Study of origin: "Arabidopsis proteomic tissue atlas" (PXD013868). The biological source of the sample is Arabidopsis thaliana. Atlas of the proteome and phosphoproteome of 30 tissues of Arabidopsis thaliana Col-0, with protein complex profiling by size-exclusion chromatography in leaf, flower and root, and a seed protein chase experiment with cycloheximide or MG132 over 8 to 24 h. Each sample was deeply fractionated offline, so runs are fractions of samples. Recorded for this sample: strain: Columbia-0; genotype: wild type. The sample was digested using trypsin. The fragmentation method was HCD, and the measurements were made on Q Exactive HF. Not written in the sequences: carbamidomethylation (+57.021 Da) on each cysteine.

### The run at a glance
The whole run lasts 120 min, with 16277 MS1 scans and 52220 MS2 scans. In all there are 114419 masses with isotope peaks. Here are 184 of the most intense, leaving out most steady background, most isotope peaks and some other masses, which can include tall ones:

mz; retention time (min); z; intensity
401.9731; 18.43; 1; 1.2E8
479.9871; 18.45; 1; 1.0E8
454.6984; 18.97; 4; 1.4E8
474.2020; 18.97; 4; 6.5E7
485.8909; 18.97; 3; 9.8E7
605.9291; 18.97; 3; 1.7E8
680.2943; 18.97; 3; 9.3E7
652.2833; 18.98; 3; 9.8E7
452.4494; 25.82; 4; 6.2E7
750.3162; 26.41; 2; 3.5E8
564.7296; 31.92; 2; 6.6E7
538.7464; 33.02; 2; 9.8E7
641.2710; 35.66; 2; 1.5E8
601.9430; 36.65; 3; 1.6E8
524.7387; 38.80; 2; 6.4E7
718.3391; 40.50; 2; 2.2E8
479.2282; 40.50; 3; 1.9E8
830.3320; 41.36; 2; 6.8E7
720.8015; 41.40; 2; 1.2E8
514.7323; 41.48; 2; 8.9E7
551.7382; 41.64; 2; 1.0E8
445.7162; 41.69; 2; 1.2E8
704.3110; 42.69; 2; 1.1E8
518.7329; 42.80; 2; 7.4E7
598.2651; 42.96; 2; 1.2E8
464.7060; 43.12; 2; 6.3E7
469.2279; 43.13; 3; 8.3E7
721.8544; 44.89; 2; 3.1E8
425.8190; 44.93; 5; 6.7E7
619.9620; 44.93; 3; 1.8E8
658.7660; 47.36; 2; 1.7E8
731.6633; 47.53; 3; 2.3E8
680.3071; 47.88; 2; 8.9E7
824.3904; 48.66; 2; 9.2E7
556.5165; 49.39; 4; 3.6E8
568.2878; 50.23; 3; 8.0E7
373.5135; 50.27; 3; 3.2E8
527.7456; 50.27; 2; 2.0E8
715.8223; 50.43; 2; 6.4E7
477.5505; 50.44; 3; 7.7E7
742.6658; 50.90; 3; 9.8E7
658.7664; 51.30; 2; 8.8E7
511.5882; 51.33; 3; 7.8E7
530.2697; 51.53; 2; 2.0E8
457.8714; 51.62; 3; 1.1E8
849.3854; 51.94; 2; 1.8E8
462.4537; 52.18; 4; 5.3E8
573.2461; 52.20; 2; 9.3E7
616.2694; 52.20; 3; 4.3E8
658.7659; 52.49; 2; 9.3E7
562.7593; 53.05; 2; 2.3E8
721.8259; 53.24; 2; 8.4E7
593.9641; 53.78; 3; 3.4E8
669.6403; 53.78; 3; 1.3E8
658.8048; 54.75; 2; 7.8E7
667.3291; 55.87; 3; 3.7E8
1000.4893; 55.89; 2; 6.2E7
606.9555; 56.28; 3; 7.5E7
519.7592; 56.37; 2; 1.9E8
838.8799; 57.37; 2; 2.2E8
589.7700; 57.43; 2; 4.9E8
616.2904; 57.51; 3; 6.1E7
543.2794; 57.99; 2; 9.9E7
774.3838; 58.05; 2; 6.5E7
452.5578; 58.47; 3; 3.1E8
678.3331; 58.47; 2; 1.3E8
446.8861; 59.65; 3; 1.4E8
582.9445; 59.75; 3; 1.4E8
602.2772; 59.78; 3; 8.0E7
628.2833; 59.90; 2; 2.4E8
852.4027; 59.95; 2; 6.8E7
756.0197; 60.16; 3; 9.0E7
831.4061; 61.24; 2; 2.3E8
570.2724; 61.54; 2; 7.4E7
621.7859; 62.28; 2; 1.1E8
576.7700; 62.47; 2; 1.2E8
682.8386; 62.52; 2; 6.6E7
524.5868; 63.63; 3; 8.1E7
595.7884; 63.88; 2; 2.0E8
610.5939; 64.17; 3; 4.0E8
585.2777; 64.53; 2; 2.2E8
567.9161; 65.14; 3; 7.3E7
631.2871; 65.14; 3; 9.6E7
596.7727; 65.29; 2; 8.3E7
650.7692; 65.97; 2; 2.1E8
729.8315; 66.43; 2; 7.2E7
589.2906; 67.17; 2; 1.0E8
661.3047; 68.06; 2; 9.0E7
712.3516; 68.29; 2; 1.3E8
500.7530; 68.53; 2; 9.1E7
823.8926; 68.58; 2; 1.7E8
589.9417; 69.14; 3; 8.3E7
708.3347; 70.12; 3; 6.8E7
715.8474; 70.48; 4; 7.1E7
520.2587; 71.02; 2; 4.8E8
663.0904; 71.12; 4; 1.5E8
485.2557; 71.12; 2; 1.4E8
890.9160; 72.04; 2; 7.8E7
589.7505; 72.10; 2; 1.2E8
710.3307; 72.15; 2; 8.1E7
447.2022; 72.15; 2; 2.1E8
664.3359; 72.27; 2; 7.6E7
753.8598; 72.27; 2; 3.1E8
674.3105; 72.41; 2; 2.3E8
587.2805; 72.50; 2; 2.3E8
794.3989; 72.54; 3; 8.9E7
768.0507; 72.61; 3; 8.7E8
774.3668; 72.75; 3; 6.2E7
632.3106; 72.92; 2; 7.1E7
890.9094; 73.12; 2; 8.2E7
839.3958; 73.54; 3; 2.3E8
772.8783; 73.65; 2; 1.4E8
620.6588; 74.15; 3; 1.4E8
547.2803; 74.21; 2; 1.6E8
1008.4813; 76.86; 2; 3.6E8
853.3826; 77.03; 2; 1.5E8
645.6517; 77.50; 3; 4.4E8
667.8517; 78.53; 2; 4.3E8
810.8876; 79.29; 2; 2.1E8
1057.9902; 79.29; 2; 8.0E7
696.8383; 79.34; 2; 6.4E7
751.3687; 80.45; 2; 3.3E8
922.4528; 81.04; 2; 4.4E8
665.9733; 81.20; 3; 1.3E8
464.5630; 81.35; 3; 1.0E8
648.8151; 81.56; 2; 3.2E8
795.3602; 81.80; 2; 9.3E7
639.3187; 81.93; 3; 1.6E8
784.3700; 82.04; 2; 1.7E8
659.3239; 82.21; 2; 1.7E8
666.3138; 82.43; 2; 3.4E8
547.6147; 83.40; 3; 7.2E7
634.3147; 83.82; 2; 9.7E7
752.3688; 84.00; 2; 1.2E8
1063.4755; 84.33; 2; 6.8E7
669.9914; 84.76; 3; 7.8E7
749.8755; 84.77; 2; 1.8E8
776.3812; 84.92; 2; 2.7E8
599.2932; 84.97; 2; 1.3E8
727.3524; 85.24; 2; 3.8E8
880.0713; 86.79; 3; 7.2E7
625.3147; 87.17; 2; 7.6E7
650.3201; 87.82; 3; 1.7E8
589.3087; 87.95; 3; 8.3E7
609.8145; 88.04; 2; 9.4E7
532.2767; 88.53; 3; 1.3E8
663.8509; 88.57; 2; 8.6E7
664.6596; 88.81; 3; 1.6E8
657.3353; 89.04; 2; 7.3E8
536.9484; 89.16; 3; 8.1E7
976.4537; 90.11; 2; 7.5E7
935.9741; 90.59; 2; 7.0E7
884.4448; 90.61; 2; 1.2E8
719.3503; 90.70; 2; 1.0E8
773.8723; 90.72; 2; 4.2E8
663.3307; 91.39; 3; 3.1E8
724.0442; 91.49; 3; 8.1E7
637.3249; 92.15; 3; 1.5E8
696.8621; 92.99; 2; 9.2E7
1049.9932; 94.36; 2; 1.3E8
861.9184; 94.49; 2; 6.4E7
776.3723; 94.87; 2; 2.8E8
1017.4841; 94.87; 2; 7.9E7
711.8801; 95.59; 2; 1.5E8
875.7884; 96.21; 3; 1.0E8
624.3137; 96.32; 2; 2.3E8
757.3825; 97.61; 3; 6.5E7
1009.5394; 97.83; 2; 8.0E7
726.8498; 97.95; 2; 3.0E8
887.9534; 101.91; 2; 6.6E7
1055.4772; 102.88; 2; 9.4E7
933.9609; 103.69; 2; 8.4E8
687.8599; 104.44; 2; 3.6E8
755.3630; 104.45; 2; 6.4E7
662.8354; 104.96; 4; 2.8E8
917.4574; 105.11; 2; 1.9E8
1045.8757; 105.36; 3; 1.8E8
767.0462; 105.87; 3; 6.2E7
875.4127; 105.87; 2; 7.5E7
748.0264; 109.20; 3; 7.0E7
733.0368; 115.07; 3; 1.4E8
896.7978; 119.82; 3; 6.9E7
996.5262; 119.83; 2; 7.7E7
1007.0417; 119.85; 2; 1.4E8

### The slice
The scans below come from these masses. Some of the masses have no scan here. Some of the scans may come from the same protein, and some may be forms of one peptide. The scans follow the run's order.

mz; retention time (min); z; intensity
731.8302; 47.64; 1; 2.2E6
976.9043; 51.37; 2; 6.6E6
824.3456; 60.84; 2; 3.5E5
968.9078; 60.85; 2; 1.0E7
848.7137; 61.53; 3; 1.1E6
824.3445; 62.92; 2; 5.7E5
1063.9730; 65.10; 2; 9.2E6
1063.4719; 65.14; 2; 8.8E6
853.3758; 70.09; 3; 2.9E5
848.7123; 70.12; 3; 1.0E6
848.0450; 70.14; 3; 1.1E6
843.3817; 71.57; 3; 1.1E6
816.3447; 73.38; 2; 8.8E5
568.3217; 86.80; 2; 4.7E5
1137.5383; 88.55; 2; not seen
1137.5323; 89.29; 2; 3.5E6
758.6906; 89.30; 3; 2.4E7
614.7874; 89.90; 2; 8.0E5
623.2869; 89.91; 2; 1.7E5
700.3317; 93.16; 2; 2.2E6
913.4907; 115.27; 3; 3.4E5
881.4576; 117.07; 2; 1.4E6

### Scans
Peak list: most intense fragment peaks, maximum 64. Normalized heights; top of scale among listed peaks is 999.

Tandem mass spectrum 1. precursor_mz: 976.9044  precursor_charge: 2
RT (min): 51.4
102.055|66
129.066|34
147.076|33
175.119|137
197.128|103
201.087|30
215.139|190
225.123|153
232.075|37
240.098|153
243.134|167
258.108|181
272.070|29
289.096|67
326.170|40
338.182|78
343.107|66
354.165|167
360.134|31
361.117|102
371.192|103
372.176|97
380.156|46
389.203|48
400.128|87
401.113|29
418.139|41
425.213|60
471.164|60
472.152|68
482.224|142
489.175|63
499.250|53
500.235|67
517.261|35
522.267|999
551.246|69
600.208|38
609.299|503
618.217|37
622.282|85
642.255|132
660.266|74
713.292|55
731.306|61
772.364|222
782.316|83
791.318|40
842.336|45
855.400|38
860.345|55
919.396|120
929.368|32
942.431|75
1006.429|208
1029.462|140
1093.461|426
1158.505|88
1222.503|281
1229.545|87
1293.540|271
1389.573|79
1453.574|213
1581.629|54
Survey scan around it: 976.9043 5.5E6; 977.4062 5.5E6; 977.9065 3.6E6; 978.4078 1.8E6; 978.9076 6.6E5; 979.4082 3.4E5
Likeliest peptide: ELEQCAESSM[Oxidation]YSPSYR
Probability: 99%
Could also be: none
Source protein: NADP-dependent malic enzyme 4, chloroplastic (NADP-ME4, Q9CA83)
Fragment ions: 102.055 (a1) | 175.119 (y1) | 201.087 (int(AE)) | 215.139 (a2) | 225.123 (b2-H2O) | 232.075 (int(CA)) | 240.098 (int(EQ-H2O)) | 243.134 (b2) | 258.108 (int(EQ)) | 289.096 (int(QC)) | 338.182 (y2) | 343.107 (int(CAE-H2O)) | 354.165 (b3-H2O) | 360.134 (int(QCA)) | 361.117 (int(CAE)) | 371.192 (int(LEQ)) | 372.176 (b3) | 400.128 (int(EQC-H2O)) | 418.139 (int(EQC)) | 425.213 (y3) | 482.224 (b4-H2O) | 489.175 (int(EQCA)) | 500.235 (b4) | 522.267 (y4) | 609.299 (y5) | 642.255 (b5-H2O) | 660.266 (b5) | 713.292 (b6-H2O) | 731.306 (b6) | 772.364 (y6) | 782.316 (y13-H2O²⁺) | 791.318 (y13²⁺) | 842.336 (b7-H2O) | 855.400 (y7-CH4SO) | 860.345 (b7) | 919.396 (y7) | 929.368 (b8-H2O) | 942.431 (y8-CH4SO) | 1006.429 (y8) | 1029.462 (y9-CH4SO) | 1093.461 (y9) | 1158.505 (y10-CH4SO) | 1222.503 (y10) | 1229.545 (y11-CH4SO) | 1293.540 (y11) | 1389.573 (y12-CH4SO) | 1453.574 (y12) | 1581.629 (y13)

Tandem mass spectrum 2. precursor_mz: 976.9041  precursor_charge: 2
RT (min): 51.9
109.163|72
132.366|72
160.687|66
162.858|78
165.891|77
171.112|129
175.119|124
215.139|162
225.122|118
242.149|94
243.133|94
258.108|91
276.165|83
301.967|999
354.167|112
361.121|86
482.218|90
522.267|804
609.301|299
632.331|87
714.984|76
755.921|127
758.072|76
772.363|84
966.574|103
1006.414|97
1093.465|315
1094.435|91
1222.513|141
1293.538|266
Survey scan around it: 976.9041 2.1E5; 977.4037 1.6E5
Same precursor as scan 1. Shared peaks include that scan's y1, y4, y5, y6, y8, y9, y10 and y11.
Likeliest peptide: ELEQCAESSM[Oxidation]YSPSYR
Probability: 99%
Could also be: none
Source protein: NADP-dependent malic enzyme 4, chloroplastic (NADP-ME4, Q9CA83)
Fragment ions: 175.119 (y1) | 215.139 (a2) | 225.122 (b2-H2O) | 243.133 (b2) | 258.108 (int(EQ)) | 354.167 (b3-H2O) | 361.121 (int(CAE)) | 482.218 (b4-H2O) | 522.267 (y4) | 609.301 (y5) | 772.363 (y6) | 1006.414 (y8) | 1093.465 (y9) | 1222.513 (y10) | 1293.538 (y11)

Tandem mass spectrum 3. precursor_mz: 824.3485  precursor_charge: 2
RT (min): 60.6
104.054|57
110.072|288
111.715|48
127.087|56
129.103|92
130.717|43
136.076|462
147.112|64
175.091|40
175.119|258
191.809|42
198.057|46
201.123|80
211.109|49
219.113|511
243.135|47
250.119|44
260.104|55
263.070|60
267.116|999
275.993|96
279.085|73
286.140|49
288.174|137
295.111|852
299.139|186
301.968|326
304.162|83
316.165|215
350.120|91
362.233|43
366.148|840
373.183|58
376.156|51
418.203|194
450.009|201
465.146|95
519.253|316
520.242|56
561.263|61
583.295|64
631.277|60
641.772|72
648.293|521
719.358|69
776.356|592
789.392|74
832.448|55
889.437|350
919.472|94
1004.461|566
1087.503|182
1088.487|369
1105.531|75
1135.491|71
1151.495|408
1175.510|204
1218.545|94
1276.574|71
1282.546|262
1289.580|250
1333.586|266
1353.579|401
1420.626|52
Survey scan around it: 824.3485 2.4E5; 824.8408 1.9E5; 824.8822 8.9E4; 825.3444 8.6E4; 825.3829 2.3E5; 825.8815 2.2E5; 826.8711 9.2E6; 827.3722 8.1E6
Likeliest peptide: YMAMM[Oxidation]DLQETNER
Probability: 98%
Could also be: none
Source protein: NADP-dependent malic enzyme 4, chloroplastic (NADP-ME4, Q9CA83)
Fragment ions: 104.054 (Imm-M) | 136.076 (Imm-Y) | 175.119 (y1) | 263.070 (int(M[Oxidation]D)) | 267.116 (a2) | 279.085 (int(MM[Oxidation])) | 295.111 (b2) | 304.162 (y2) | 350.120 (int(AMM[Oxidation])) | 366.148 (b3) | 376.156 (int(M[Oxidation]DL)) | 418.203 (y3) | 465.146 (int(AMM[Oxidation]D)) | 519.253 (y4) | 631.277 (y5-NH3) | 641.772 (y10²⁺) | 648.293 (y5) | 776.356 (y6) | 889.437 (y7) | 1004.461 (y8) | 1087.503 (y9-CH4SO) | 1151.495 (y9) | 1218.545 (y10-CH4SO) | 1282.546 (y10) | 1289.580 (y11-CH4SO) | 1353.579 (y11) | 1420.626 (y12-CH4SO)

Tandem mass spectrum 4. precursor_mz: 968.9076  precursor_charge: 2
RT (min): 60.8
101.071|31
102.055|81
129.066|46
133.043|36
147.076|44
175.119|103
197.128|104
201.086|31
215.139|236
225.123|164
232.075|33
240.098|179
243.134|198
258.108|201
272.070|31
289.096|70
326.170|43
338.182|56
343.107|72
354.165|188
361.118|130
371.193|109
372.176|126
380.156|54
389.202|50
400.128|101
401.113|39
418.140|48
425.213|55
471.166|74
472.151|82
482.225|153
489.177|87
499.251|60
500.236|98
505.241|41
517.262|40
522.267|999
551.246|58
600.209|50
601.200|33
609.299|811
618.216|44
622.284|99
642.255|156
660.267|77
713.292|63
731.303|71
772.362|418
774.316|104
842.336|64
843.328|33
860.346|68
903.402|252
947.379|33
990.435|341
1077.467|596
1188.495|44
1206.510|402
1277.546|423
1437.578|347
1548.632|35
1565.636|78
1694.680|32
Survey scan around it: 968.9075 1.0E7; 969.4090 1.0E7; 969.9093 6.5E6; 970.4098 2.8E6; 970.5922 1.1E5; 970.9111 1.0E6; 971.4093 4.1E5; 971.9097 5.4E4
Against scan 2, this peptide measures about 15.99 Da lighter. Shared peaks include that scan's b2, y1, y4, y5 and y6. Moved by the same mass: scan 2's y8 to 990.435, y9 to 1077.467, y10 to 1206.510, y11 to 1277.546.
Likeliest peptide: ELEQCAESSMYSPSYR
Probability: 99%
Could also be: none
Source protein: NADP-dependent malic enzyme 4, chloroplastic (NADP-ME4, Q9CA83)
Fragment ions: 101.071 (Imm-Q) | 102.055 (a1) | 133.043 (Imm-C(cam)) | 175.119 (y1) | 201.086 (int(AE)) | 215.139 (a2) | 225.123 (b2-H2O) | 232.075 (int(CA)) | 240.098 (int(EQ-H2O)) | 243.134 (b2) | 258.108 (int(EQ)) | 289.096 (int(QC)) | 338.182 (y2) | 343.107 (int(CAE-H2O)) | 354.165 (b3-H2O) | 361.118 (int(CAE)) | 371.193 (int(LEQ)) | 372.176 (b3) | 400.128 (int(EQC-H2O)) | 418.140 (int(EQC)) | 425.213 (y3) | 482.225 (b4-H2O) | 489.177 (int(EQCA)) | 500.236 (b4) | 505.241 (y4-NH3) | 522.267 (y4) | 609.299 (y5) | 642.255 (b5-H2O) | 660.267 (b5) | 713.292 (b6-H2O) | 731.303 (b6) | 772.362 (y6) | 774.316 (y13-H2O²⁺) | 842.336 (b7-H2O) | 860.346 (b7) | 903.402 (y7) | 947.379 (b8) | 990.435 (y8) | 1077.467 (y9) | 1188.495 (y10-H2O) | 1206.510 (y10) | 1277.546 (y11) | 1437.578 (y12) | 1565.636 (y13) | 1694.680 (y14)

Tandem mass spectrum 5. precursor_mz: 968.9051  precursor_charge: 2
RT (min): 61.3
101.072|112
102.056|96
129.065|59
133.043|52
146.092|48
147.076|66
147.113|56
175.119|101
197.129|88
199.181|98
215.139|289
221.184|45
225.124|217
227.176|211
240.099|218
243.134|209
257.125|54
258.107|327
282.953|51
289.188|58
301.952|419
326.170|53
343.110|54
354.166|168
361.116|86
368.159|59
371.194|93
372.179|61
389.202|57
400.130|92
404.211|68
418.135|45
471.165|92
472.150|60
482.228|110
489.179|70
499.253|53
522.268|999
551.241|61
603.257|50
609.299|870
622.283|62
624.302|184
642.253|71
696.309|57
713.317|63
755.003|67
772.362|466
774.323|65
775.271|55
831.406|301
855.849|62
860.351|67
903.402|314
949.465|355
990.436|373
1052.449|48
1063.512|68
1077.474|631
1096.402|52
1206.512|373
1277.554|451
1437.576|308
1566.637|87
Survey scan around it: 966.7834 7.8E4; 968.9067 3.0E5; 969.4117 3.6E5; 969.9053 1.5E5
The same precursor as scan 4. Recurring here: scan 4's y5, y6, y7, y8, y9, y10, y11 and y12.
Likeliest peptide: ELEQCAESSMYSPSYR
Probability: 99%
Could also be: none
Source protein: NADP-dependent malic enzyme 4, chloroplastic (NADP-ME4, Q9CA83)
Fragment ions: 101.072 (Imm-Q) | 102.056 (a1) | 133.043 (Imm-C(cam)) | 175.119 (y1) | 215.139 (a2) | 225.124 (b2-H2O) | 240.099 (int(EQ-H2O)) | 243.134 (b2) | 258.107 (int(EQ)) | 343.110 (int(CAE-H2O)) | 354.166 (b3-H2O) | 361.116 (int(CAE)) | 371.194 (int(LEQ)) | 372.179 (b3) | 482.228 (b4-H2O) | 489.179 (int(EQCA)) | 522.268 (y4) | 609.299 (y5) | 642.253 (b5-H2O) | 772.362 (y6) | 774.323 (y13-H2O²⁺) | 860.351 (b7) | 903.402 (y7) | 990.436 (y8) | 1077.474 (y9) | 1206.512 (y10) | 1277.554 (y11) | 1437.576 (y12)

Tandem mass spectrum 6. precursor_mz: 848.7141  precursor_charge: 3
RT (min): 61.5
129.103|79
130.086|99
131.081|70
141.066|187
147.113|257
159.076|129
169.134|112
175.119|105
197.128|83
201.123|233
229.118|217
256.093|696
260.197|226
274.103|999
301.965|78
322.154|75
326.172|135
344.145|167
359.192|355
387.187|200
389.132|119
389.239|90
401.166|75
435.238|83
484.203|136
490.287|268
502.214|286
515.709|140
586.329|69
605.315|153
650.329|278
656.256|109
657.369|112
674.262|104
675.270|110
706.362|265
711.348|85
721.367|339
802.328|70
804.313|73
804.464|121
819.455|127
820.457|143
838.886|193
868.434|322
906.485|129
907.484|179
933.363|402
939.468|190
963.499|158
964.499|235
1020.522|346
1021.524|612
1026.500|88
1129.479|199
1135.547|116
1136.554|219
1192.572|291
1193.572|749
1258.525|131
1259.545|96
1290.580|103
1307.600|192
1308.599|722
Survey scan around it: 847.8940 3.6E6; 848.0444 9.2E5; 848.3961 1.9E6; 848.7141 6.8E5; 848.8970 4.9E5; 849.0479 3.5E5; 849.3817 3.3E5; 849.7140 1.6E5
Likeliest peptide: MEREEEEPVESGNSAFASQLM[Oxidation]R selected as M+2
Probability: 99%
Could also be: none
Source protein: Exocyst complex component EXO70C2 (EXO70C2, Q9FFX6)
Fragment ions: 175.119 (y1) | 322.154 (y2) | 435.238 (y3) | 515.709 (b8²⁺) | 586.329 (y5-CH4SO) | 650.329 (y5) | 657.369 (y6-CH4SO) | 675.270 (b5) | 721.367 (y6) | 802.328 (b14²⁺) | 804.313 (b6) | 868.434 (y7) | 933.363 (b7) | 939.468 (y8) | 1026.500 (y9) | 1129.479 (b9) | 1258.525 (b10)

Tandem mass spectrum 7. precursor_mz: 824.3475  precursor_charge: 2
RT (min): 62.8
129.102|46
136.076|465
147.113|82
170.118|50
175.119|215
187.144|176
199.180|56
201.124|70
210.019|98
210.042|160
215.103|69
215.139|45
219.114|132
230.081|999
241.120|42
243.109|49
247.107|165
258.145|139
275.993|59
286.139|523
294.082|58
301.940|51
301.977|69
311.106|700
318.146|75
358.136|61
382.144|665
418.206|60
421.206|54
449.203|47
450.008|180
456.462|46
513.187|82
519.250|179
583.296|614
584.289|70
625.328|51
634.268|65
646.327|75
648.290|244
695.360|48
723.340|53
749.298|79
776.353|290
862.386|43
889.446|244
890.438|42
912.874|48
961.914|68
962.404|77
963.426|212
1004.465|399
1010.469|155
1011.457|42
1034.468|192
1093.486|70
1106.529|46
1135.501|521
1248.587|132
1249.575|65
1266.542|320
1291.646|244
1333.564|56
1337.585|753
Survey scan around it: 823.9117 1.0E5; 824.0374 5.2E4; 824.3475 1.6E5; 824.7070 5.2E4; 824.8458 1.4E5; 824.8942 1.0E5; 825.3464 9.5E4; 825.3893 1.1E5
Same precursor as scan 3, but 2 min later. A modification may sit on another residue here, which would move the fragments between the two sites. The peaks in common include that scan's y1, y3, y4, y5, y6, y7 and y8.
Likeliest peptide: YM[Oxidation]AMMDLQETNER
Probability: 99%
Could also be: none
Source protein: NADP-dependent malic enzyme 4, chloroplastic (NADP-ME4, Q9CA83)
Fragment ions: 136.076 (Imm-Y) | 175.119 (y1) | 247.107 (b2-CH4SO) | 311.106 (b2) | 318.146 (b3-CH4SO) | 382.144 (b3) | 418.206 (y3) | 513.187 (b4) | 519.250 (y4) | 648.290 (y5) | 776.353 (y6) | 889.446 (y7) | 1004.465 (y8) | 1135.501 (y9) | 1266.542 (y10) | 1337.585 (y11)

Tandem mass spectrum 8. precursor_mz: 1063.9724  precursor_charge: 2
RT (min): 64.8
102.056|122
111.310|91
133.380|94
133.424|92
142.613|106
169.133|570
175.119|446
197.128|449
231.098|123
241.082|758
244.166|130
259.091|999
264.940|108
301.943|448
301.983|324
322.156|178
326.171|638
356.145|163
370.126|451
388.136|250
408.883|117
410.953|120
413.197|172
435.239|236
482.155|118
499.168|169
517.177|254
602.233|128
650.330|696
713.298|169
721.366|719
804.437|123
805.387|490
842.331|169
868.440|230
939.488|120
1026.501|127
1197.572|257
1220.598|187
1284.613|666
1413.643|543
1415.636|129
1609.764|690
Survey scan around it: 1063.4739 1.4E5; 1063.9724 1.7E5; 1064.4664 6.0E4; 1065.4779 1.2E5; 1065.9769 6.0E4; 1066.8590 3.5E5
Likeliest peptide: EEEEPVESGNSAFASQLM[Oxidation]R selected as M+1
Probability: 99%
Could also be: none
Source protein: Exocyst complex component EXO70C2 (EXO70C2, Q9FFX6)
Fragment ions: 102.056 (a1) | 169.133 (int(PV-CO)) | 175.119 (y1) | 197.128 (int(PV)) | 231.098 (a2) | 241.082 (b2-H2O) | 259.091 (b2) | 322.156 (y2) | 326.171 (int(EPV)) | 356.145 (int(EEP)) | 370.126 (b3-H2O) | 388.136 (b3) | 435.239 (y3) | 499.168 (b4-H2O) | 517.177 (b4) | 650.330 (y5) | 713.298 (b6) | 721.366 (y6) | 804.437 (y7-CH4SO) | 805.387 (y15²⁺) | 842.331 (b7) | 868.440 (y7) | 1026.501 (y9) | 1197.572 (y11) | 1220.598 (y12-CH4SO) | 1284.613 (y12) | 1413.643 (y13) | 1609.764 (y15)

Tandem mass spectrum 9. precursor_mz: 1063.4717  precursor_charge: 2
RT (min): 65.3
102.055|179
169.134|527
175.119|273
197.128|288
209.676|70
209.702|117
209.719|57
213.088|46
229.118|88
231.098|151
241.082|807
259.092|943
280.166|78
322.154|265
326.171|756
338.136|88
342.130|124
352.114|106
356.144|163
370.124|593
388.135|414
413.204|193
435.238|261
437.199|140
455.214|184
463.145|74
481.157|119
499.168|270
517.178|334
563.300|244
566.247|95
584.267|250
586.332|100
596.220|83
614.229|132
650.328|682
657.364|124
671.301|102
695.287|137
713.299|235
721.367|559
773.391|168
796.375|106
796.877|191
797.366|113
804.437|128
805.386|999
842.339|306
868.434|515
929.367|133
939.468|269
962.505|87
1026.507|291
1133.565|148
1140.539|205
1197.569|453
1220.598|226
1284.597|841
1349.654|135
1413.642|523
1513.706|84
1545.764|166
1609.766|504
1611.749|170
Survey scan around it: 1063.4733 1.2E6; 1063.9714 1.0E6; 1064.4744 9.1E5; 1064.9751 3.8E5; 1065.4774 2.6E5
Likeliest peptide: EEEEPVESGNSAFASQLM[Oxidation]R
Probability: 99%
Could also be: none
Source protein: Exocyst complex component EXO70C2 (EXO70C2, Q9FFX6)
Fragment ions: 102.055 (a1) | 169.134 (int(PV-CO)) | 175.119 (y1) | 197.128 (int(PV)) | 229.118 (int(VE)) | 231.098 (a2) | 241.082 (b2-H2O) | 259.092 (b2) | 322.154 (y2) | 326.171 (int(EPV)) | 338.136 (int(EEP-H2O)) | 356.144 (int(EEP)) | 370.124 (b3-H2O) | 388.135 (b3) | 413.204 (int(PVES)) | 435.238 (y3) | 455.214 (int(EEPV)) | 499.168 (b4-H2O) | 517.178 (b4) | 563.300 (y4) | 584.267 (int(PVESGN)) | 586.332 (y5-CH4SO) | 596.220 (b5-H2O) | 614.229 (b5) | 650.328 (y5) | 657.364 (y6-CH4SO) | 695.287 (b6-H2O) | 713.299 (b6) | 721.367 (y6) | 773.391 (y15-CH4SO²⁺) | 796.375 (y15-H2O²⁺) | 796.877 (y15-NH3²⁺) | 804.437 (y7-CH4SO) | 805.386 (y15²⁺) | 842.339 (b7) | 868.434 (y7) | 929.367 (b8) | 939.468 (y8) | 962.505 (y9-CH4SO) | 1026.507 (y9) | 1133.565 (y11-CH4SO) | 1140.539 (y10) | 1197.569 (y11) | 1220.598 (y12-CH4SO) | 1284.597 (y12) | 1413.642 (y13) | 1545.764 (y15-CH4SO) | 1609.766 (y15)

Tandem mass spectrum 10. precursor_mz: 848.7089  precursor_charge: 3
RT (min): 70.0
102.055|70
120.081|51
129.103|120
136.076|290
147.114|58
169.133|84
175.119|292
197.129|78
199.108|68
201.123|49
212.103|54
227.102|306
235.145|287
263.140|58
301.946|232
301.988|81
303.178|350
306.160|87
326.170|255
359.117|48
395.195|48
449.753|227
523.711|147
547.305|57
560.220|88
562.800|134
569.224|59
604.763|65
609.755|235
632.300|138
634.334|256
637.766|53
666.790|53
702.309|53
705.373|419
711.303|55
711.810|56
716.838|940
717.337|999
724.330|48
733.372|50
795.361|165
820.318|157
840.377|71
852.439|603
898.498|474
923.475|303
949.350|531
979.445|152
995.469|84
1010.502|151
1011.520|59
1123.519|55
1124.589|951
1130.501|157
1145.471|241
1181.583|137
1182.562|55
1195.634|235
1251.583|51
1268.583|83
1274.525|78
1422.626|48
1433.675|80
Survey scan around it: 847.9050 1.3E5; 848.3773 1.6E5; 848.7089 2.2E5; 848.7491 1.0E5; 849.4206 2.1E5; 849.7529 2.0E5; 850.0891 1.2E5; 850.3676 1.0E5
Likeliest peptide: M[Oxidation]EREEEEPVESGN[Deamidated]SAFASQLMR selected as M+1
Probability: 60%
Could also be: M[Oxidation]EREEEEPVESGNSAFASQLMR selected as M+2, probability 30%
Source protein: Exocyst complex component EXO70C2 (EXO70C2, Q9FFX6)
Fragment ions for the leading candidate: 102.055 (Imm-E) | 120.081 (Imm-F) | 175.119 (y1) | 306.160 (y2) | 326.170 (int(EPV)) | 523.711 (b8²⁺) | 547.305 (y4) | 634.334 (y5) | 637.766 (b10²⁺) | 705.373 (y6) | 820.318 (b6) | 852.439 (y7) | 923.475 (y8) | 949.350 (b7) | 1010.502 (y9) | 1145.471 (b9) | 1182.562 (y11) | 1251.583 (y12-H2O) | 1274.525 (b10)

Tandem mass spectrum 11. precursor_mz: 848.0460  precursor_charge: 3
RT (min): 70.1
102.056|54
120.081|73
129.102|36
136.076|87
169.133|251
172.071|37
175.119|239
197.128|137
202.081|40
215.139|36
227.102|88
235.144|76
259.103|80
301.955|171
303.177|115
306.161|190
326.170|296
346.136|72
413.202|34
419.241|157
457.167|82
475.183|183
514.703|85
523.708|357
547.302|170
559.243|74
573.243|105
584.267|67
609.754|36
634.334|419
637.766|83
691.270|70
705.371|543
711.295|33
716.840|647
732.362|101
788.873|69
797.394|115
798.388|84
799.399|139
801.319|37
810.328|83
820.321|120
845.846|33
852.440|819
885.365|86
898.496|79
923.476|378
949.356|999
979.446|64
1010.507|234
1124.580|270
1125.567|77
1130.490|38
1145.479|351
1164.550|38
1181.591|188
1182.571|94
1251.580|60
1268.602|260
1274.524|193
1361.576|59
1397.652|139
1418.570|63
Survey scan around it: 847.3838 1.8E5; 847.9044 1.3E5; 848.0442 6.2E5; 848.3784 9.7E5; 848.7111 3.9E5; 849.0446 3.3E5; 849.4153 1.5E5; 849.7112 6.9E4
Likeliest peptide: M[Oxidation]EREEEEPVESGNSAFASQLMR
Probability: 99%
Could also be: none
Source protein: Exocyst complex component EXO70C2 (EXO70C2, Q9FFX6)
Fragment ions: 102.056 (Imm-E) | 120.081 (Imm-F) | 169.133 (int(PV-CO)) | 172.071 (int(GN)) | 175.119 (y1) | 197.128 (int(PV)) | 202.081 (int(NS)) | 227.102 (int(EP)) | 259.103 (int(SGN)) | 306.161 (y2) | 326.170 (int(EPV)) | 346.136 (b5²⁺) | 413.202 (int(PVES)) | 419.241 (y3) | 475.183 (b7²⁺) | 514.703 (b8-H2O²⁺) | 523.708 (b8²⁺) | 547.302 (y4) | 573.243 (b9²⁺) | 584.267 (int(PVESGN)) | 634.334 (y5) | 637.766 (b10²⁺) | 691.270 (b5) | 705.371 (y6) | 788.873 (y15-NH3²⁺) | 797.394 (y15²⁺) | 801.319 (b14-H2O²⁺) | 810.328 (b14²⁺) | 820.321 (b6) | 845.846 (b15²⁺) | 852.440 (y7) | 923.476 (y8) | 949.356 (b7) | 1010.507 (y9) | 1145.479 (b9) | 1164.550 (y11-NH3) | 1251.580 (y12-NH3) | 1268.602 (y12) | 1274.524 (b10) | 1397.652 (y13) | 1418.570 (b12)

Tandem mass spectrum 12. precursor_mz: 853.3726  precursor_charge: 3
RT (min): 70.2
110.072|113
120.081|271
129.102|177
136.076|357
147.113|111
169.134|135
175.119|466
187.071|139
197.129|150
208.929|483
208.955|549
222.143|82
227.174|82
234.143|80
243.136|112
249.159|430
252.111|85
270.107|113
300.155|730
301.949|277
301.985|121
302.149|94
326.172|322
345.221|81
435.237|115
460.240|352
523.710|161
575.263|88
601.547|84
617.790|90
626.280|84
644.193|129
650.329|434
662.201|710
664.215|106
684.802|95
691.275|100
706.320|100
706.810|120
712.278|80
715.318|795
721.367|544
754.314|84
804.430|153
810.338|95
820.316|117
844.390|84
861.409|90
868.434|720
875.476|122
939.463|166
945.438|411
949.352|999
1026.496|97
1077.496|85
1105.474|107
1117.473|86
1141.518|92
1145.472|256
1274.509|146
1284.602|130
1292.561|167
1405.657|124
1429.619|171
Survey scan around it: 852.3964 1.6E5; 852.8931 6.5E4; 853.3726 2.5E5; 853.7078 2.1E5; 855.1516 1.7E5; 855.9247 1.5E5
Compared with scan 11, the neutral mass is about 15.98 Da heavier. Shared peaks include that scan's b5, b6, b7, b8²⁺, b9, b10, b14²⁺ and y1. Moved by the same mass: that scan's y5 to 650.329, y6 to 721.367, y7 to 868.434, y8 to 939.463, y9 to 1026.496.
Likeliest peptide: M[Oxidation]EREEEEPVESGNSAFASQLM[Oxidation]R
Probability: 99%
Could also be: none
Source protein: Exocyst complex component EXO70C2 (EXO70C2, Q9FFX6)
Fragment ions: 120.081 (Imm-F) | 175.119 (y1) | 326.172 (int(EPV)) | 435.237 (y3) | 523.710 (b8²⁺) | 650.329 (y5) | 691.275 (b5) | 721.367 (y6) | 810.338 (b14²⁺) | 820.316 (b6) | 861.409 (y16-NH3²⁺) | 868.434 (y7) | 875.476 (y8-CH4SO) | 939.463 (y8) | 949.352 (b7) | 1026.496 (y9) | 1141.518 (y20²⁺) | 1145.472 (b9) | 1274.509 (b10) | 1284.602 (y12)

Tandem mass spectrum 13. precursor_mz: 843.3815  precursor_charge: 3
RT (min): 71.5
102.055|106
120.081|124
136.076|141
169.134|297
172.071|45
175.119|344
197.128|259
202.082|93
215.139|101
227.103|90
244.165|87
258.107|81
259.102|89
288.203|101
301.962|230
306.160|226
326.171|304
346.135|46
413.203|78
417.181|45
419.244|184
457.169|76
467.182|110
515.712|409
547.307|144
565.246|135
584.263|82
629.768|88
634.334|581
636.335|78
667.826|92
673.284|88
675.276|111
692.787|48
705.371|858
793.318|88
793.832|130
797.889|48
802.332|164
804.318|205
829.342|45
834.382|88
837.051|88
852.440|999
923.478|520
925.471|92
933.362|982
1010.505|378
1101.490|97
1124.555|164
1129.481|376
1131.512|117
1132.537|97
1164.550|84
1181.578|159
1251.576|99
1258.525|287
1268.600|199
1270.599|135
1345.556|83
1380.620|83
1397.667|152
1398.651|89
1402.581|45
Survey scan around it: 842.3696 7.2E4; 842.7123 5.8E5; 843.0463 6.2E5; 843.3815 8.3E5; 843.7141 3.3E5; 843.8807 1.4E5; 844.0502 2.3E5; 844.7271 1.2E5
Likeliest peptide: MEREEEEPVESGNSAFASQLMR selected as M+2
Probability: 99%
Could also be: none
Source protein: Exocyst complex component EXO70C2 (EXO70C2, Q9FFX6)
Fragment ions: 102.055 (Imm-E) | 120.081 (Imm-F) | 169.134 (int(PV-CO)) | 172.071 (int(GN)) | 175.119 (y1) | 197.128 (int(PV)) | 202.082 (int(NS)) | 227.103 (int(EP)) | 259.102 (int(SGN)) | 306.160 (y2) | 326.171 (int(EPV)) | 346.135 (int(SGNS)) | 413.203 (int(PVES)) | 419.244 (y3) | 467.182 (b7²⁺) | 515.712 (b8²⁺) | 547.307 (y4) | 565.246 (b9²⁺) | 629.768 (b10²⁺) | 634.334 (y5) | 673.284 (b11²⁺) | 675.276 (b5) | 692.787 (b12-H2O²⁺) | 705.371 (y6) | 793.318 (b14-H2O²⁺) | 802.332 (b14²⁺) | 804.318 (b6) | 829.342 (b15-NH3²⁺) | 852.440 (y7) | 923.478 (y8) | 933.362 (b7) | 1010.505 (y9) | 1101.490 (a9) | 1124.555 (y10) | 1129.481 (b9) | 1164.550 (y11-NH3) | 1181.578 (y11) | 1251.576 (y12-NH3) | 1258.525 (b10) | 1268.600 (y12) | 1345.556 (b11) | 1380.620 (y13-NH3) | 1402.581 (b12)

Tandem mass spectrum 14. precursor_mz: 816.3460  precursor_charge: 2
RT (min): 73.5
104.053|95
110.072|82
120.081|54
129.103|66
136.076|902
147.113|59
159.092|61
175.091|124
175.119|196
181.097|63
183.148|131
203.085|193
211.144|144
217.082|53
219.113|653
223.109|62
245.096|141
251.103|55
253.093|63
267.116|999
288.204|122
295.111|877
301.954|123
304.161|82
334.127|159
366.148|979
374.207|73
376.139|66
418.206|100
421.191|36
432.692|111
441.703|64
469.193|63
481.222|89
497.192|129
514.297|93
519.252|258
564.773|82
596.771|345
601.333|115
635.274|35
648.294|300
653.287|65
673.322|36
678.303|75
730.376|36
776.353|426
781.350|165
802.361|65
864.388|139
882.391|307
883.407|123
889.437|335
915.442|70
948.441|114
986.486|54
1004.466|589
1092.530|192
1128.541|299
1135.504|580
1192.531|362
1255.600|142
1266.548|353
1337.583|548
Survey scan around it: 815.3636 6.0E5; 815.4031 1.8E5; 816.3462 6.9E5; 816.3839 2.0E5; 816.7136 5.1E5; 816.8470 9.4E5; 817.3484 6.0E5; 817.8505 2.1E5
Relative to scan 7, this peptide measures about 16.00 Da lighter. Recurring here: that scan's y4, y5, y6, y7, y8, y9, y10 and y11. Moved by the same mass: that scan's b2 to 295.111, b3 to 366.148, b4 to 497.192.
Likeliest peptide: YMAMMDLQETNER
Probability: 99%
Could also be: none
Source protein: NADP-dependent malic enzyme 4, chloroplastic (NADP-ME4, Q9CA83)
Fragment ions: 104.053 (Imm-M) | 136.076 (Imm-Y) | 175.091 (int(MA-CO)) | 175.119 (y1) | 203.085 (int(MA)) | 267.116 (a2) | 295.111 (b2) | 304.161 (y2) | 334.127 (int(MAM)) | 366.148 (b3) | 418.206 (y3) | 469.193 (a4) | 497.192 (b4) | 519.252 (y4) | 648.294 (y5) | 776.353 (y6) | 889.437 (y7) | 1004.466 (y8) | 1135.504 (y9) | 1266.548 (y10) | 1337.583 (y11)

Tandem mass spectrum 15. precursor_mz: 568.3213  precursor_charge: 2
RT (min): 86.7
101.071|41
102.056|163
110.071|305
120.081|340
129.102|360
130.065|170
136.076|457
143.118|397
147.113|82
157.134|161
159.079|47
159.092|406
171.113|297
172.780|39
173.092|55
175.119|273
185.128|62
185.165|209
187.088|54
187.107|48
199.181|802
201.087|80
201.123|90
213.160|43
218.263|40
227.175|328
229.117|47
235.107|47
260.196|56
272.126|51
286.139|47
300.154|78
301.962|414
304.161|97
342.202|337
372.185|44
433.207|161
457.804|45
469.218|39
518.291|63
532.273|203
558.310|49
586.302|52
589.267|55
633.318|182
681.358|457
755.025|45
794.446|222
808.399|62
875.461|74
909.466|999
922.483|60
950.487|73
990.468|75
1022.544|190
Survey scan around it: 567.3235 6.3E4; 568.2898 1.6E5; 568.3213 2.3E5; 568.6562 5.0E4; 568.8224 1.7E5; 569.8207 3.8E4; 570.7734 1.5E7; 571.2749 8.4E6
Likeliest peptide: ILDIYETLR
Probability: 99%
Could also be: none
Source protein: Exocyst complex component EXO70C2 (EXO70C2, Q9FFX6)
Fragment ions: 102.056 (Imm-E) | 136.076 (Imm-Y) | 175.119 (y1) | 199.181 (a2) | 201.123 (int(LD-CO)) | 227.175 (b2) | 229.117 (int(LD)) | 342.202 (b3) | 518.291 (y4) | 681.358 (y5) | 794.446 (y6) | 909.466 (y7) | 1022.544 (y8)
Probable co-eluting peptide: VAEAVDKDELTVEER (3+), giving 171.113 (b2) | 300.154 (b3) | 304.161 (y2) | 433.207 (y3) | 532.273 (y4) | 633.318 (y5) | 990.468 (y8)

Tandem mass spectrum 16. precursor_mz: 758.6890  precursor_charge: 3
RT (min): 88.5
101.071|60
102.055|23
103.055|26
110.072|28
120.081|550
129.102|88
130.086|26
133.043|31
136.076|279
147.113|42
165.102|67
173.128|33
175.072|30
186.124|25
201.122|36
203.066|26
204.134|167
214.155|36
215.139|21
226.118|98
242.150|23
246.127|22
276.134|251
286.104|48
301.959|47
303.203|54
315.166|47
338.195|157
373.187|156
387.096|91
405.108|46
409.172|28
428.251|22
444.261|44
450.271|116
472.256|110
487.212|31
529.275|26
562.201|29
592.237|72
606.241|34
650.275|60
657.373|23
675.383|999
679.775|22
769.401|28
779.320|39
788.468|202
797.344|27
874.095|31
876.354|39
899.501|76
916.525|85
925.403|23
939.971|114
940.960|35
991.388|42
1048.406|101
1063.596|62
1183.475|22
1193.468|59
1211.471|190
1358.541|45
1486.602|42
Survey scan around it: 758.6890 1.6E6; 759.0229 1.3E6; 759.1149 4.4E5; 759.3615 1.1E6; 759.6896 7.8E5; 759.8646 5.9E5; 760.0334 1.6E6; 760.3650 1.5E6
Likeliest peptide: DSTEEKGEDGYFQIPQFVGK
Probability: 99%
Could also be: none
Source protein: Exocyst complex component EXO70C2 (EXO70C2, Q9FFX6)
Fragment ions: 101.071 (Imm-Q) | 102.055 (Imm-E) | 120.081 (Imm-F) | 129.102 (y1-H2O) | 130.086 (y1-NH3) | 136.076 (Imm-Y) | 147.113 (y1) | 175.072 (a2) | 186.124 (y2-H2O) | 203.066 (b2) | 204.134 (y2) | 214.155 (int(QI-CO)) | 226.118 (int(PQ)) | 242.150 (int(QI)) | 276.134 (int(FQ)) | 286.104 (b3-H2O) | 303.203 (y3) | 315.166 (int(EKG)) | 338.195 (y6²⁺) | 373.187 (int(PQF)) | 450.271 (y4) | 472.256 (int(PQFV)) | 529.275 (int(PQFVG)) | 562.201 (b5) | 606.241 (b11²⁺) | 675.383 (y6) | 679.775 (b12²⁺) | 788.468 (y7) | 876.354 (b8) | 899.501 (y8-NH3) | 916.525 (y8) | 991.388 (b9) | 1048.406 (b10) | 1063.596 (y9) | 1183.475 (a11) | 1193.468 (b11-H2O) | 1211.471 (b11) | 1358.541 (b12) | 1486.602 (b13)

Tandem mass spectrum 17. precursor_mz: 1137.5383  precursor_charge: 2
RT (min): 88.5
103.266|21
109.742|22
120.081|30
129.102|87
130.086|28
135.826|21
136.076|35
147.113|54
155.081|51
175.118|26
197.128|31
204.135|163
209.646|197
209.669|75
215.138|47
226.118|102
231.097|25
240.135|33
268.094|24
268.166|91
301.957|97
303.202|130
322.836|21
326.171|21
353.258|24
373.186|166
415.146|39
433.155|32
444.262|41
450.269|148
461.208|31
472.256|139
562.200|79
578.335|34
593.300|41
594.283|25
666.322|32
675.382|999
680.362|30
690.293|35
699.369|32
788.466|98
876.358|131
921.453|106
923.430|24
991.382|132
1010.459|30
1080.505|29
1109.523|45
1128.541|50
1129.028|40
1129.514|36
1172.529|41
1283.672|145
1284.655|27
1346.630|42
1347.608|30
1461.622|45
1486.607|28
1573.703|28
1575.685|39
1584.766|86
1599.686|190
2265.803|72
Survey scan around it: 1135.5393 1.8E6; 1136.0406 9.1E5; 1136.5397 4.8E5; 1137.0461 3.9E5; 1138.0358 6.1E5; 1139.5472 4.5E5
Same neutral mass as scan 16, in a different charge state and at about the same time. Shared peaks include scan 16's b9, b13, y1, y2, y3, y4, y6 and y7.
Likeliest peptide: DSTEEKGEDGYFQIPQFVGK
Probability: 90%
Could also be: none
Source protein: Exocyst complex component EXO70C2 (EXO70C2, Q9FFX6)
Fragment ions: 120.081 (Imm-F) | 129.102 (y1-H2O) | 130.086 (y1-NH3) | 136.076 (Imm-Y) | 147.113 (y1) | 204.135 (y2) | 226.118 (int(PQ)) | 231.097 (int(TE)) | 303.202 (y3) | 373.186 (int(PQF)) | 415.146 (b4-H2O) | 433.155 (b4) | 450.269 (y4) | 472.256 (int(PQFV)) | 562.200 (b5) | 578.335 (y5) | 675.382 (y6) | 690.293 (b6) | 788.466 (y7) | 876.358 (b8) | 921.453 (y16²⁺) | 991.382 (b9) | 1129.028 (precursor-NH3²⁺) | 1283.672 (y11) | 1486.607 (b13) | 1584.766 (y14) | 1599.686 (b14)

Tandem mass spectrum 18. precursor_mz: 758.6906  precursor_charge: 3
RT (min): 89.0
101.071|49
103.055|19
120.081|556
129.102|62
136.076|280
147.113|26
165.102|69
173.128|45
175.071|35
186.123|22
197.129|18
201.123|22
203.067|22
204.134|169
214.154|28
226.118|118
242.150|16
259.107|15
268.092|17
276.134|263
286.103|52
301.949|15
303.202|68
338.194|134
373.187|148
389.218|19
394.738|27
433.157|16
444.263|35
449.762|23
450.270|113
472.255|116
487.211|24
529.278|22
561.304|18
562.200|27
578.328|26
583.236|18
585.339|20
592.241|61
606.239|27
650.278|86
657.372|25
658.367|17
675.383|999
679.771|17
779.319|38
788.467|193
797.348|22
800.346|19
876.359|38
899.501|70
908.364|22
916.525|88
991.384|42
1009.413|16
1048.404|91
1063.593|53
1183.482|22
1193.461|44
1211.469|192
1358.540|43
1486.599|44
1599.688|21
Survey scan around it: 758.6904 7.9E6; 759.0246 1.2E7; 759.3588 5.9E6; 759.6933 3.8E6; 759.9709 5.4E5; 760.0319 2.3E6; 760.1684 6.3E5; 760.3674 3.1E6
Same precursor as scan 16. The peaks in common include that scan's y2, y3, y4, y6, y6²⁺, y7, y8 and y9.
Likeliest peptide: DSTEEKGEDGYFQIPQFVGK
Probability: 99%
Could also be: none
Source protein: Exocyst complex component EXO70C2 (EXO70C2, Q9FFX6)
Fragment ions: 101.071 (Imm-Q) | 120.081 (Imm-F) | 129.102 (y1-H2O) | 136.076 (Imm-Y) | 147.113 (y1) | 175.071 (a2) | 186.123 (y2-H2O) | 203.067 (b2) | 204.134 (y2) | 214.154 (int(QI-CO)) | 226.118 (int(PQ)) | 242.150 (int(QI)) | 276.134 (int(FQ)) | 286.103 (b3-H2O) | 303.202 (y3) | 338.194 (y6²⁺) | 373.187 (int(PQF)) | 389.218 (int(FQI)) | 394.738 (y7²⁺) | 433.157 (b4) | 450.270 (y4) | 472.255 (int(PQFV)) | 529.278 (int(PQFVG)) | 561.304 (y5-NH3) | 562.200 (b5) | 578.328 (y5) | 606.239 (b11²⁺) | 675.383 (y6) | 679.771 (b12²⁺) | 788.467 (y7) | 800.346 (b14²⁺) | 876.359 (b8) | 899.501 (y8-NH3) | 916.525 (y8) | 991.384 (b9) | 1048.404 (b10) | 1063.593 (y9) | 1183.482 (a11) | 1193.461 (b11-H2O) | 1211.469 (b11) | 1358.540 (b12) | 1486.599 (b13) | 1599.688 (b14)

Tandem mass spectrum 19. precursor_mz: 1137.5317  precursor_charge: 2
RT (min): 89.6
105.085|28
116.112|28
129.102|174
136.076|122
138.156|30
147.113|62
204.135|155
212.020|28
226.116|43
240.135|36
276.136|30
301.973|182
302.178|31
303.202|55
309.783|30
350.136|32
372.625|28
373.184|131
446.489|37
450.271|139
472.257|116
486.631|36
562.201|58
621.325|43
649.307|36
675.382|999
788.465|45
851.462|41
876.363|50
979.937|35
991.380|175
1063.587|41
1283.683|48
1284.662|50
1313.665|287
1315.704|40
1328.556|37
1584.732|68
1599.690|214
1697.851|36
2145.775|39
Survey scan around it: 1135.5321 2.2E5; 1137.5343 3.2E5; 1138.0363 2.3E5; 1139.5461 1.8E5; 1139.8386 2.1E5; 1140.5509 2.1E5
Same neutral mass as scan 18, at another charge. The peaks in common include scan 18's b14, y1, y2, y3, y4, y6, y7 and y9.
Likeliest peptide: DSTEEKGEDGYFQIPQFVGK
Probability: 99%
Could also be: none
Source protein: Exocyst complex component EXO70C2 (EXO70C2, Q9FFX6)
Fragment ions: 129.102 (y1-H2O) | 136.076 (Imm-Y) | 147.113 (y1) | 204.135 (y2) | 226.116 (int(PQ)) | 276.136 (int(FQ)) | 303.202 (y3) | 373.184 (int(PQF)) | 450.271 (y4) | 472.257 (int(PQFV)) | 562.201 (b5) | 675.382 (y6) | 788.465 (y7) | 876.363 (b8) | 991.380 (b9) | 1063.587 (y9) | 1283.683 (y11) | 1599.690 (b14)

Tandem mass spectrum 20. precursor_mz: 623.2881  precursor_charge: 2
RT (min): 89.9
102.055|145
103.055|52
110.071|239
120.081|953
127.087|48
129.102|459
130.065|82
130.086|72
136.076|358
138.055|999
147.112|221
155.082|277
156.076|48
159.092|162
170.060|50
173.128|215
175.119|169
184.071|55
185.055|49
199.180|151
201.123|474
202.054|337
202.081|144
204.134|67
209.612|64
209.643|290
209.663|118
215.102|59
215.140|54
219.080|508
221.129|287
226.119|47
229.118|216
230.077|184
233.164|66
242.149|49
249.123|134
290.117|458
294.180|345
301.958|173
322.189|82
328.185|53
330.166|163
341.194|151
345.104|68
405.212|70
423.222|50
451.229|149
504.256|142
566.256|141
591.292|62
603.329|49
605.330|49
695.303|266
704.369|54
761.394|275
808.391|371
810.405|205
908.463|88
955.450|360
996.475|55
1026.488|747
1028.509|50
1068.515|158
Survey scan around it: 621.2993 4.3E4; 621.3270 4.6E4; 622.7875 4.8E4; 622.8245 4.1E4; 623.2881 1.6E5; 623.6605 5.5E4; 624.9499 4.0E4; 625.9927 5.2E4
Likeliest peptide: AM[Oxidation]AFLEDEFR selected as M+1
Probability: 99%
Could also be: none
Source protein: Exocyst complex component EXO70C2 (EXO70C2, Q9FFX6)
Fragment ions: 102.055 (Imm-E) | 120.081 (Imm-F) | 155.082 (b2-CH4SO) | 175.119 (y1) | 219.080 (b2) | 226.119 (b3-CH4SO) | 290.117 (b3) | 322.189 (y2) | 451.229 (y3) | 566.256 (y4) | 695.303 (y5) | 808.391 (y6) | 955.450 (y7) | 1026.488 (y8)

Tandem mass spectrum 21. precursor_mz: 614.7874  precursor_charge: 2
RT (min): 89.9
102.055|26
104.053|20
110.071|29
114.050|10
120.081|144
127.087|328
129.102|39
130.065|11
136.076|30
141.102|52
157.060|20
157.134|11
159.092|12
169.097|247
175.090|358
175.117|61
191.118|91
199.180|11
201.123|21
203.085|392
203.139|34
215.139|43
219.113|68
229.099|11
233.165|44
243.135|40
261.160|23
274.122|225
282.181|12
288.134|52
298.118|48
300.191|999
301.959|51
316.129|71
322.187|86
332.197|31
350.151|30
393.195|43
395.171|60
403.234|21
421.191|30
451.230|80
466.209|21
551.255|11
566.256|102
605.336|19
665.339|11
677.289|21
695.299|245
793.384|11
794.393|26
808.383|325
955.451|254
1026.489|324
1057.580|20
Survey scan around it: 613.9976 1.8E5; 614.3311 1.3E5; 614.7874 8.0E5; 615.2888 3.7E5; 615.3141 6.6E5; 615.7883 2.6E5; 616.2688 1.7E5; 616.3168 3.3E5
Likeliest peptide: AMAFLEDEFR
Probability: 99%
Could also be: none
Source protein: Exocyst complex component EXO70C2 (EXO70C2, Q9FFX6)
Fragment ions: 102.055 (Imm-E) | 104.053 (Imm-M) | 120.081 (Imm-F) | 175.090 (a2) | 175.117 (y1) | 191.118 (int(AF-CO)) | 203.085 (b2) | 215.139 (int(LE-CO)) | 219.113 (int(AF)) | 233.165 (int(FL-CO)) | 243.135 (int(LE)) | 261.160 (int(FL)) | 274.122 (b3) | 322.187 (y2) | 332.197 (int(AFL)) | 350.151 (int(MAF)) | 393.195 (a4) | 421.191 (b4) | 451.230 (y3) | 566.256 (y4) | 677.289 (y5-H2O) | 695.299 (y5) | 808.383 (y6) | 955.451 (y7) | 1026.489 (y8)

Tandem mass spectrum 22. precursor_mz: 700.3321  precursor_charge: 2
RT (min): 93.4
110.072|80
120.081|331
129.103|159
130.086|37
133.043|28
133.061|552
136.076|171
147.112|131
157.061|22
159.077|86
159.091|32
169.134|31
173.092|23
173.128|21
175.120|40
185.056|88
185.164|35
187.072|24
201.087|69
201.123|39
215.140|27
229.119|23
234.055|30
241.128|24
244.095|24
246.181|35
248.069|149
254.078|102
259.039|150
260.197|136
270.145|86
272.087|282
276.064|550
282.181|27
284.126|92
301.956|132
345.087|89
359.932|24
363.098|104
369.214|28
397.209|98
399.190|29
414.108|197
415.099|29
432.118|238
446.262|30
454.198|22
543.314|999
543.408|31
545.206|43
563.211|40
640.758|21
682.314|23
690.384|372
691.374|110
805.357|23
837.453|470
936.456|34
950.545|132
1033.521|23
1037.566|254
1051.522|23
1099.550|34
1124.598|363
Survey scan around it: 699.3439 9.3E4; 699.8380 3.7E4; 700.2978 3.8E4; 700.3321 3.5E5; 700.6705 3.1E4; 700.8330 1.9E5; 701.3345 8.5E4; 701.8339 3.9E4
Likeliest peptide: DCSSLFFPGELK
Probability: 99%
Could also be: none
Source protein: Exocyst complex component EXO70C2 (EXO70C2, Q9FFX6)
Fragment ions: 120.081 (Imm-F) | 129.103 (y1-H2O) | 130.086 (y1-NH3) | 133.043 (Imm-C(cam)) | 147.112 (y1) | 159.077 (int(GE-CO)) | 173.128 (int(SL-CO)) | 187.072 (int(GE)) | 201.123 (int(SL)) | 248.069 (a2) | 260.197 (y2) | 276.064 (b2) | 284.126 (int(PGE)) | 345.087 (b3-H2O) | 363.098 (b3) | 397.209 (int(PGEL)) | 432.118 (b4-H2O) | 446.262 (y4) | 543.314 (y5) | 545.206 (b5-H2O) | 563.211 (b5) | 690.384 (y6) | 837.453 (y7) | 950.545 (y8) | 1037.566 (y9) | 1124.598 (y10)

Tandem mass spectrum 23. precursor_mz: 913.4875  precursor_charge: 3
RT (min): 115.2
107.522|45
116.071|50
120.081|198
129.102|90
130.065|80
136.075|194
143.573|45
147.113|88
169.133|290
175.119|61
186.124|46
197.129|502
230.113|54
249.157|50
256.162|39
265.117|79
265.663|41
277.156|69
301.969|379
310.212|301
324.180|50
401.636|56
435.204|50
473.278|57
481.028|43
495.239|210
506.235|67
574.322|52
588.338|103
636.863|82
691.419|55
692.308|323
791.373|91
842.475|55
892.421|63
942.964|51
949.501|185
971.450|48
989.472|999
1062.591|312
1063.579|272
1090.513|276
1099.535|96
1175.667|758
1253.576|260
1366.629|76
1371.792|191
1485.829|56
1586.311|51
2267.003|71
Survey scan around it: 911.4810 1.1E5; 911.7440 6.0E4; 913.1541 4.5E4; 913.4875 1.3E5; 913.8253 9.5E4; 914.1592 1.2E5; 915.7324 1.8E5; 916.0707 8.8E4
Likeliest peptide: LLIDHVEELLPVIYTPTVGEACQK selected as M+1
Probability: 99%
Could also be: none
Source protein: NADP-dependent malic enzyme 4, chloroplastic (NADP-ME4, Q9CA83)
Fragment ions: 129.102 (y1-H2O) | 136.075 (Imm-Y) | 147.113 (y1) | 169.133 (int(PV-CO)) | 197.129 (int(PV)) | 265.117 (int(YT)) | 277.156 (int(IY)) | 310.212 (int(LPV)) | 435.204 (y3) | 473.278 (int(PVIY)) | 495.239 (y9²⁺) | 506.235 (y4) | 574.322 (int(PVIYT)) | 588.338 (b10²⁺) | 636.863 (b11²⁺) | 691.419 (b6) | 692.308 (y6) | 791.373 (y7) | 892.421 (y8) | 949.501 (b8) | 971.450 (y9-H2O) | 989.472 (y9) | 1062.591 (b9) | 1090.513 (y10) | 1175.667 (b10) | 1253.576 (y11) | 1371.792 (b12)

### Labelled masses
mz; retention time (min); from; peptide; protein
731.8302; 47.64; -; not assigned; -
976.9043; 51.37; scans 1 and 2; ELEQCAESSM[Oxidation]YSPSYR; NADP-ME4
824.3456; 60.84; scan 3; YMAMM[Oxidation]DLQETNER; NADP-ME4
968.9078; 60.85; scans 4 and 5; ELEQCAESSMYSPSYR; NADP-ME4
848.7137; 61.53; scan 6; MEREEEEPVESGNSAFASQLM[Oxidation]R selected as M+2; EXO70C2
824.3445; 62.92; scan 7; YM[Oxidation]AMMDLQETNER; NADP-ME4
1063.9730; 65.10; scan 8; EEEEPVESGNSAFASQLM[Oxidation]R selected as M+1; EXO70C2
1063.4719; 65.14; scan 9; EEEEPVESGNSAFASQLM[Oxidation]R; EXO70C2
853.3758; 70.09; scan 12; M[Oxidation]EREEEEPVESGNSAFASQLM[Oxidation]R; EXO70C2
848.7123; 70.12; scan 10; M[Oxidation]EREEEEPVESGN[Deamidated]SAFASQLMR selected as M+1 (uncertain); EXO70C2
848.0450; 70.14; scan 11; M[Oxidation]EREEEEPVESGNSAFASQLMR; EXO70C2
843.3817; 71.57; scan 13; MEREEEEPVESGNSAFASQLMR selected as M+2; EXO70C2
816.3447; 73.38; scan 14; YMAMMDLQETNER; NADP-ME4
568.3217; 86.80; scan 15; ILDIYETLR; EXO70C2
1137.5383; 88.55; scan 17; DSTEEKGEDGYFQIPQFVGK; EXO70C2
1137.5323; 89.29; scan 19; DSTEEKGEDGYFQIPQFVGK; EXO70C2
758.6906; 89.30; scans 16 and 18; DSTEEKGEDGYFQIPQFVGK; EXO70C2
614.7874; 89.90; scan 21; AMAFLEDEFR; EXO70C2
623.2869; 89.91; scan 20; AM[Oxidation]AFLEDEFR selected as M+1; EXO70C2
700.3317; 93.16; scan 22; DCSSLFFPGELK; EXO70C2
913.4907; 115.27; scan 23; LLIDHVEELLPVIYTPTVGEACQK selected as M+1; NADP-ME4
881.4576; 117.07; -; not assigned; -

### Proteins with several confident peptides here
- Scans 1, 2, 3, 4, 5, 7, 14 and 23: 3 peptides of NADP-dependent malic enzyme 4, chloroplastic (NADP-ME4, Q9CA83). These scans cover residues 164-176, 181-204 and 628-643 of its 646 residues.
- Scans 6, 8, 9, 10, 11, 12, 13, 15, 16, 17, 18, 19, 20, 21 and 22: 6 peptides of Exocyst complex component EXO70C2 (EXO70C2, Q9FFX6). These scans cover residues 100-119, 188-197, 331-342, 387-395 and 484-505 of its 695 residues.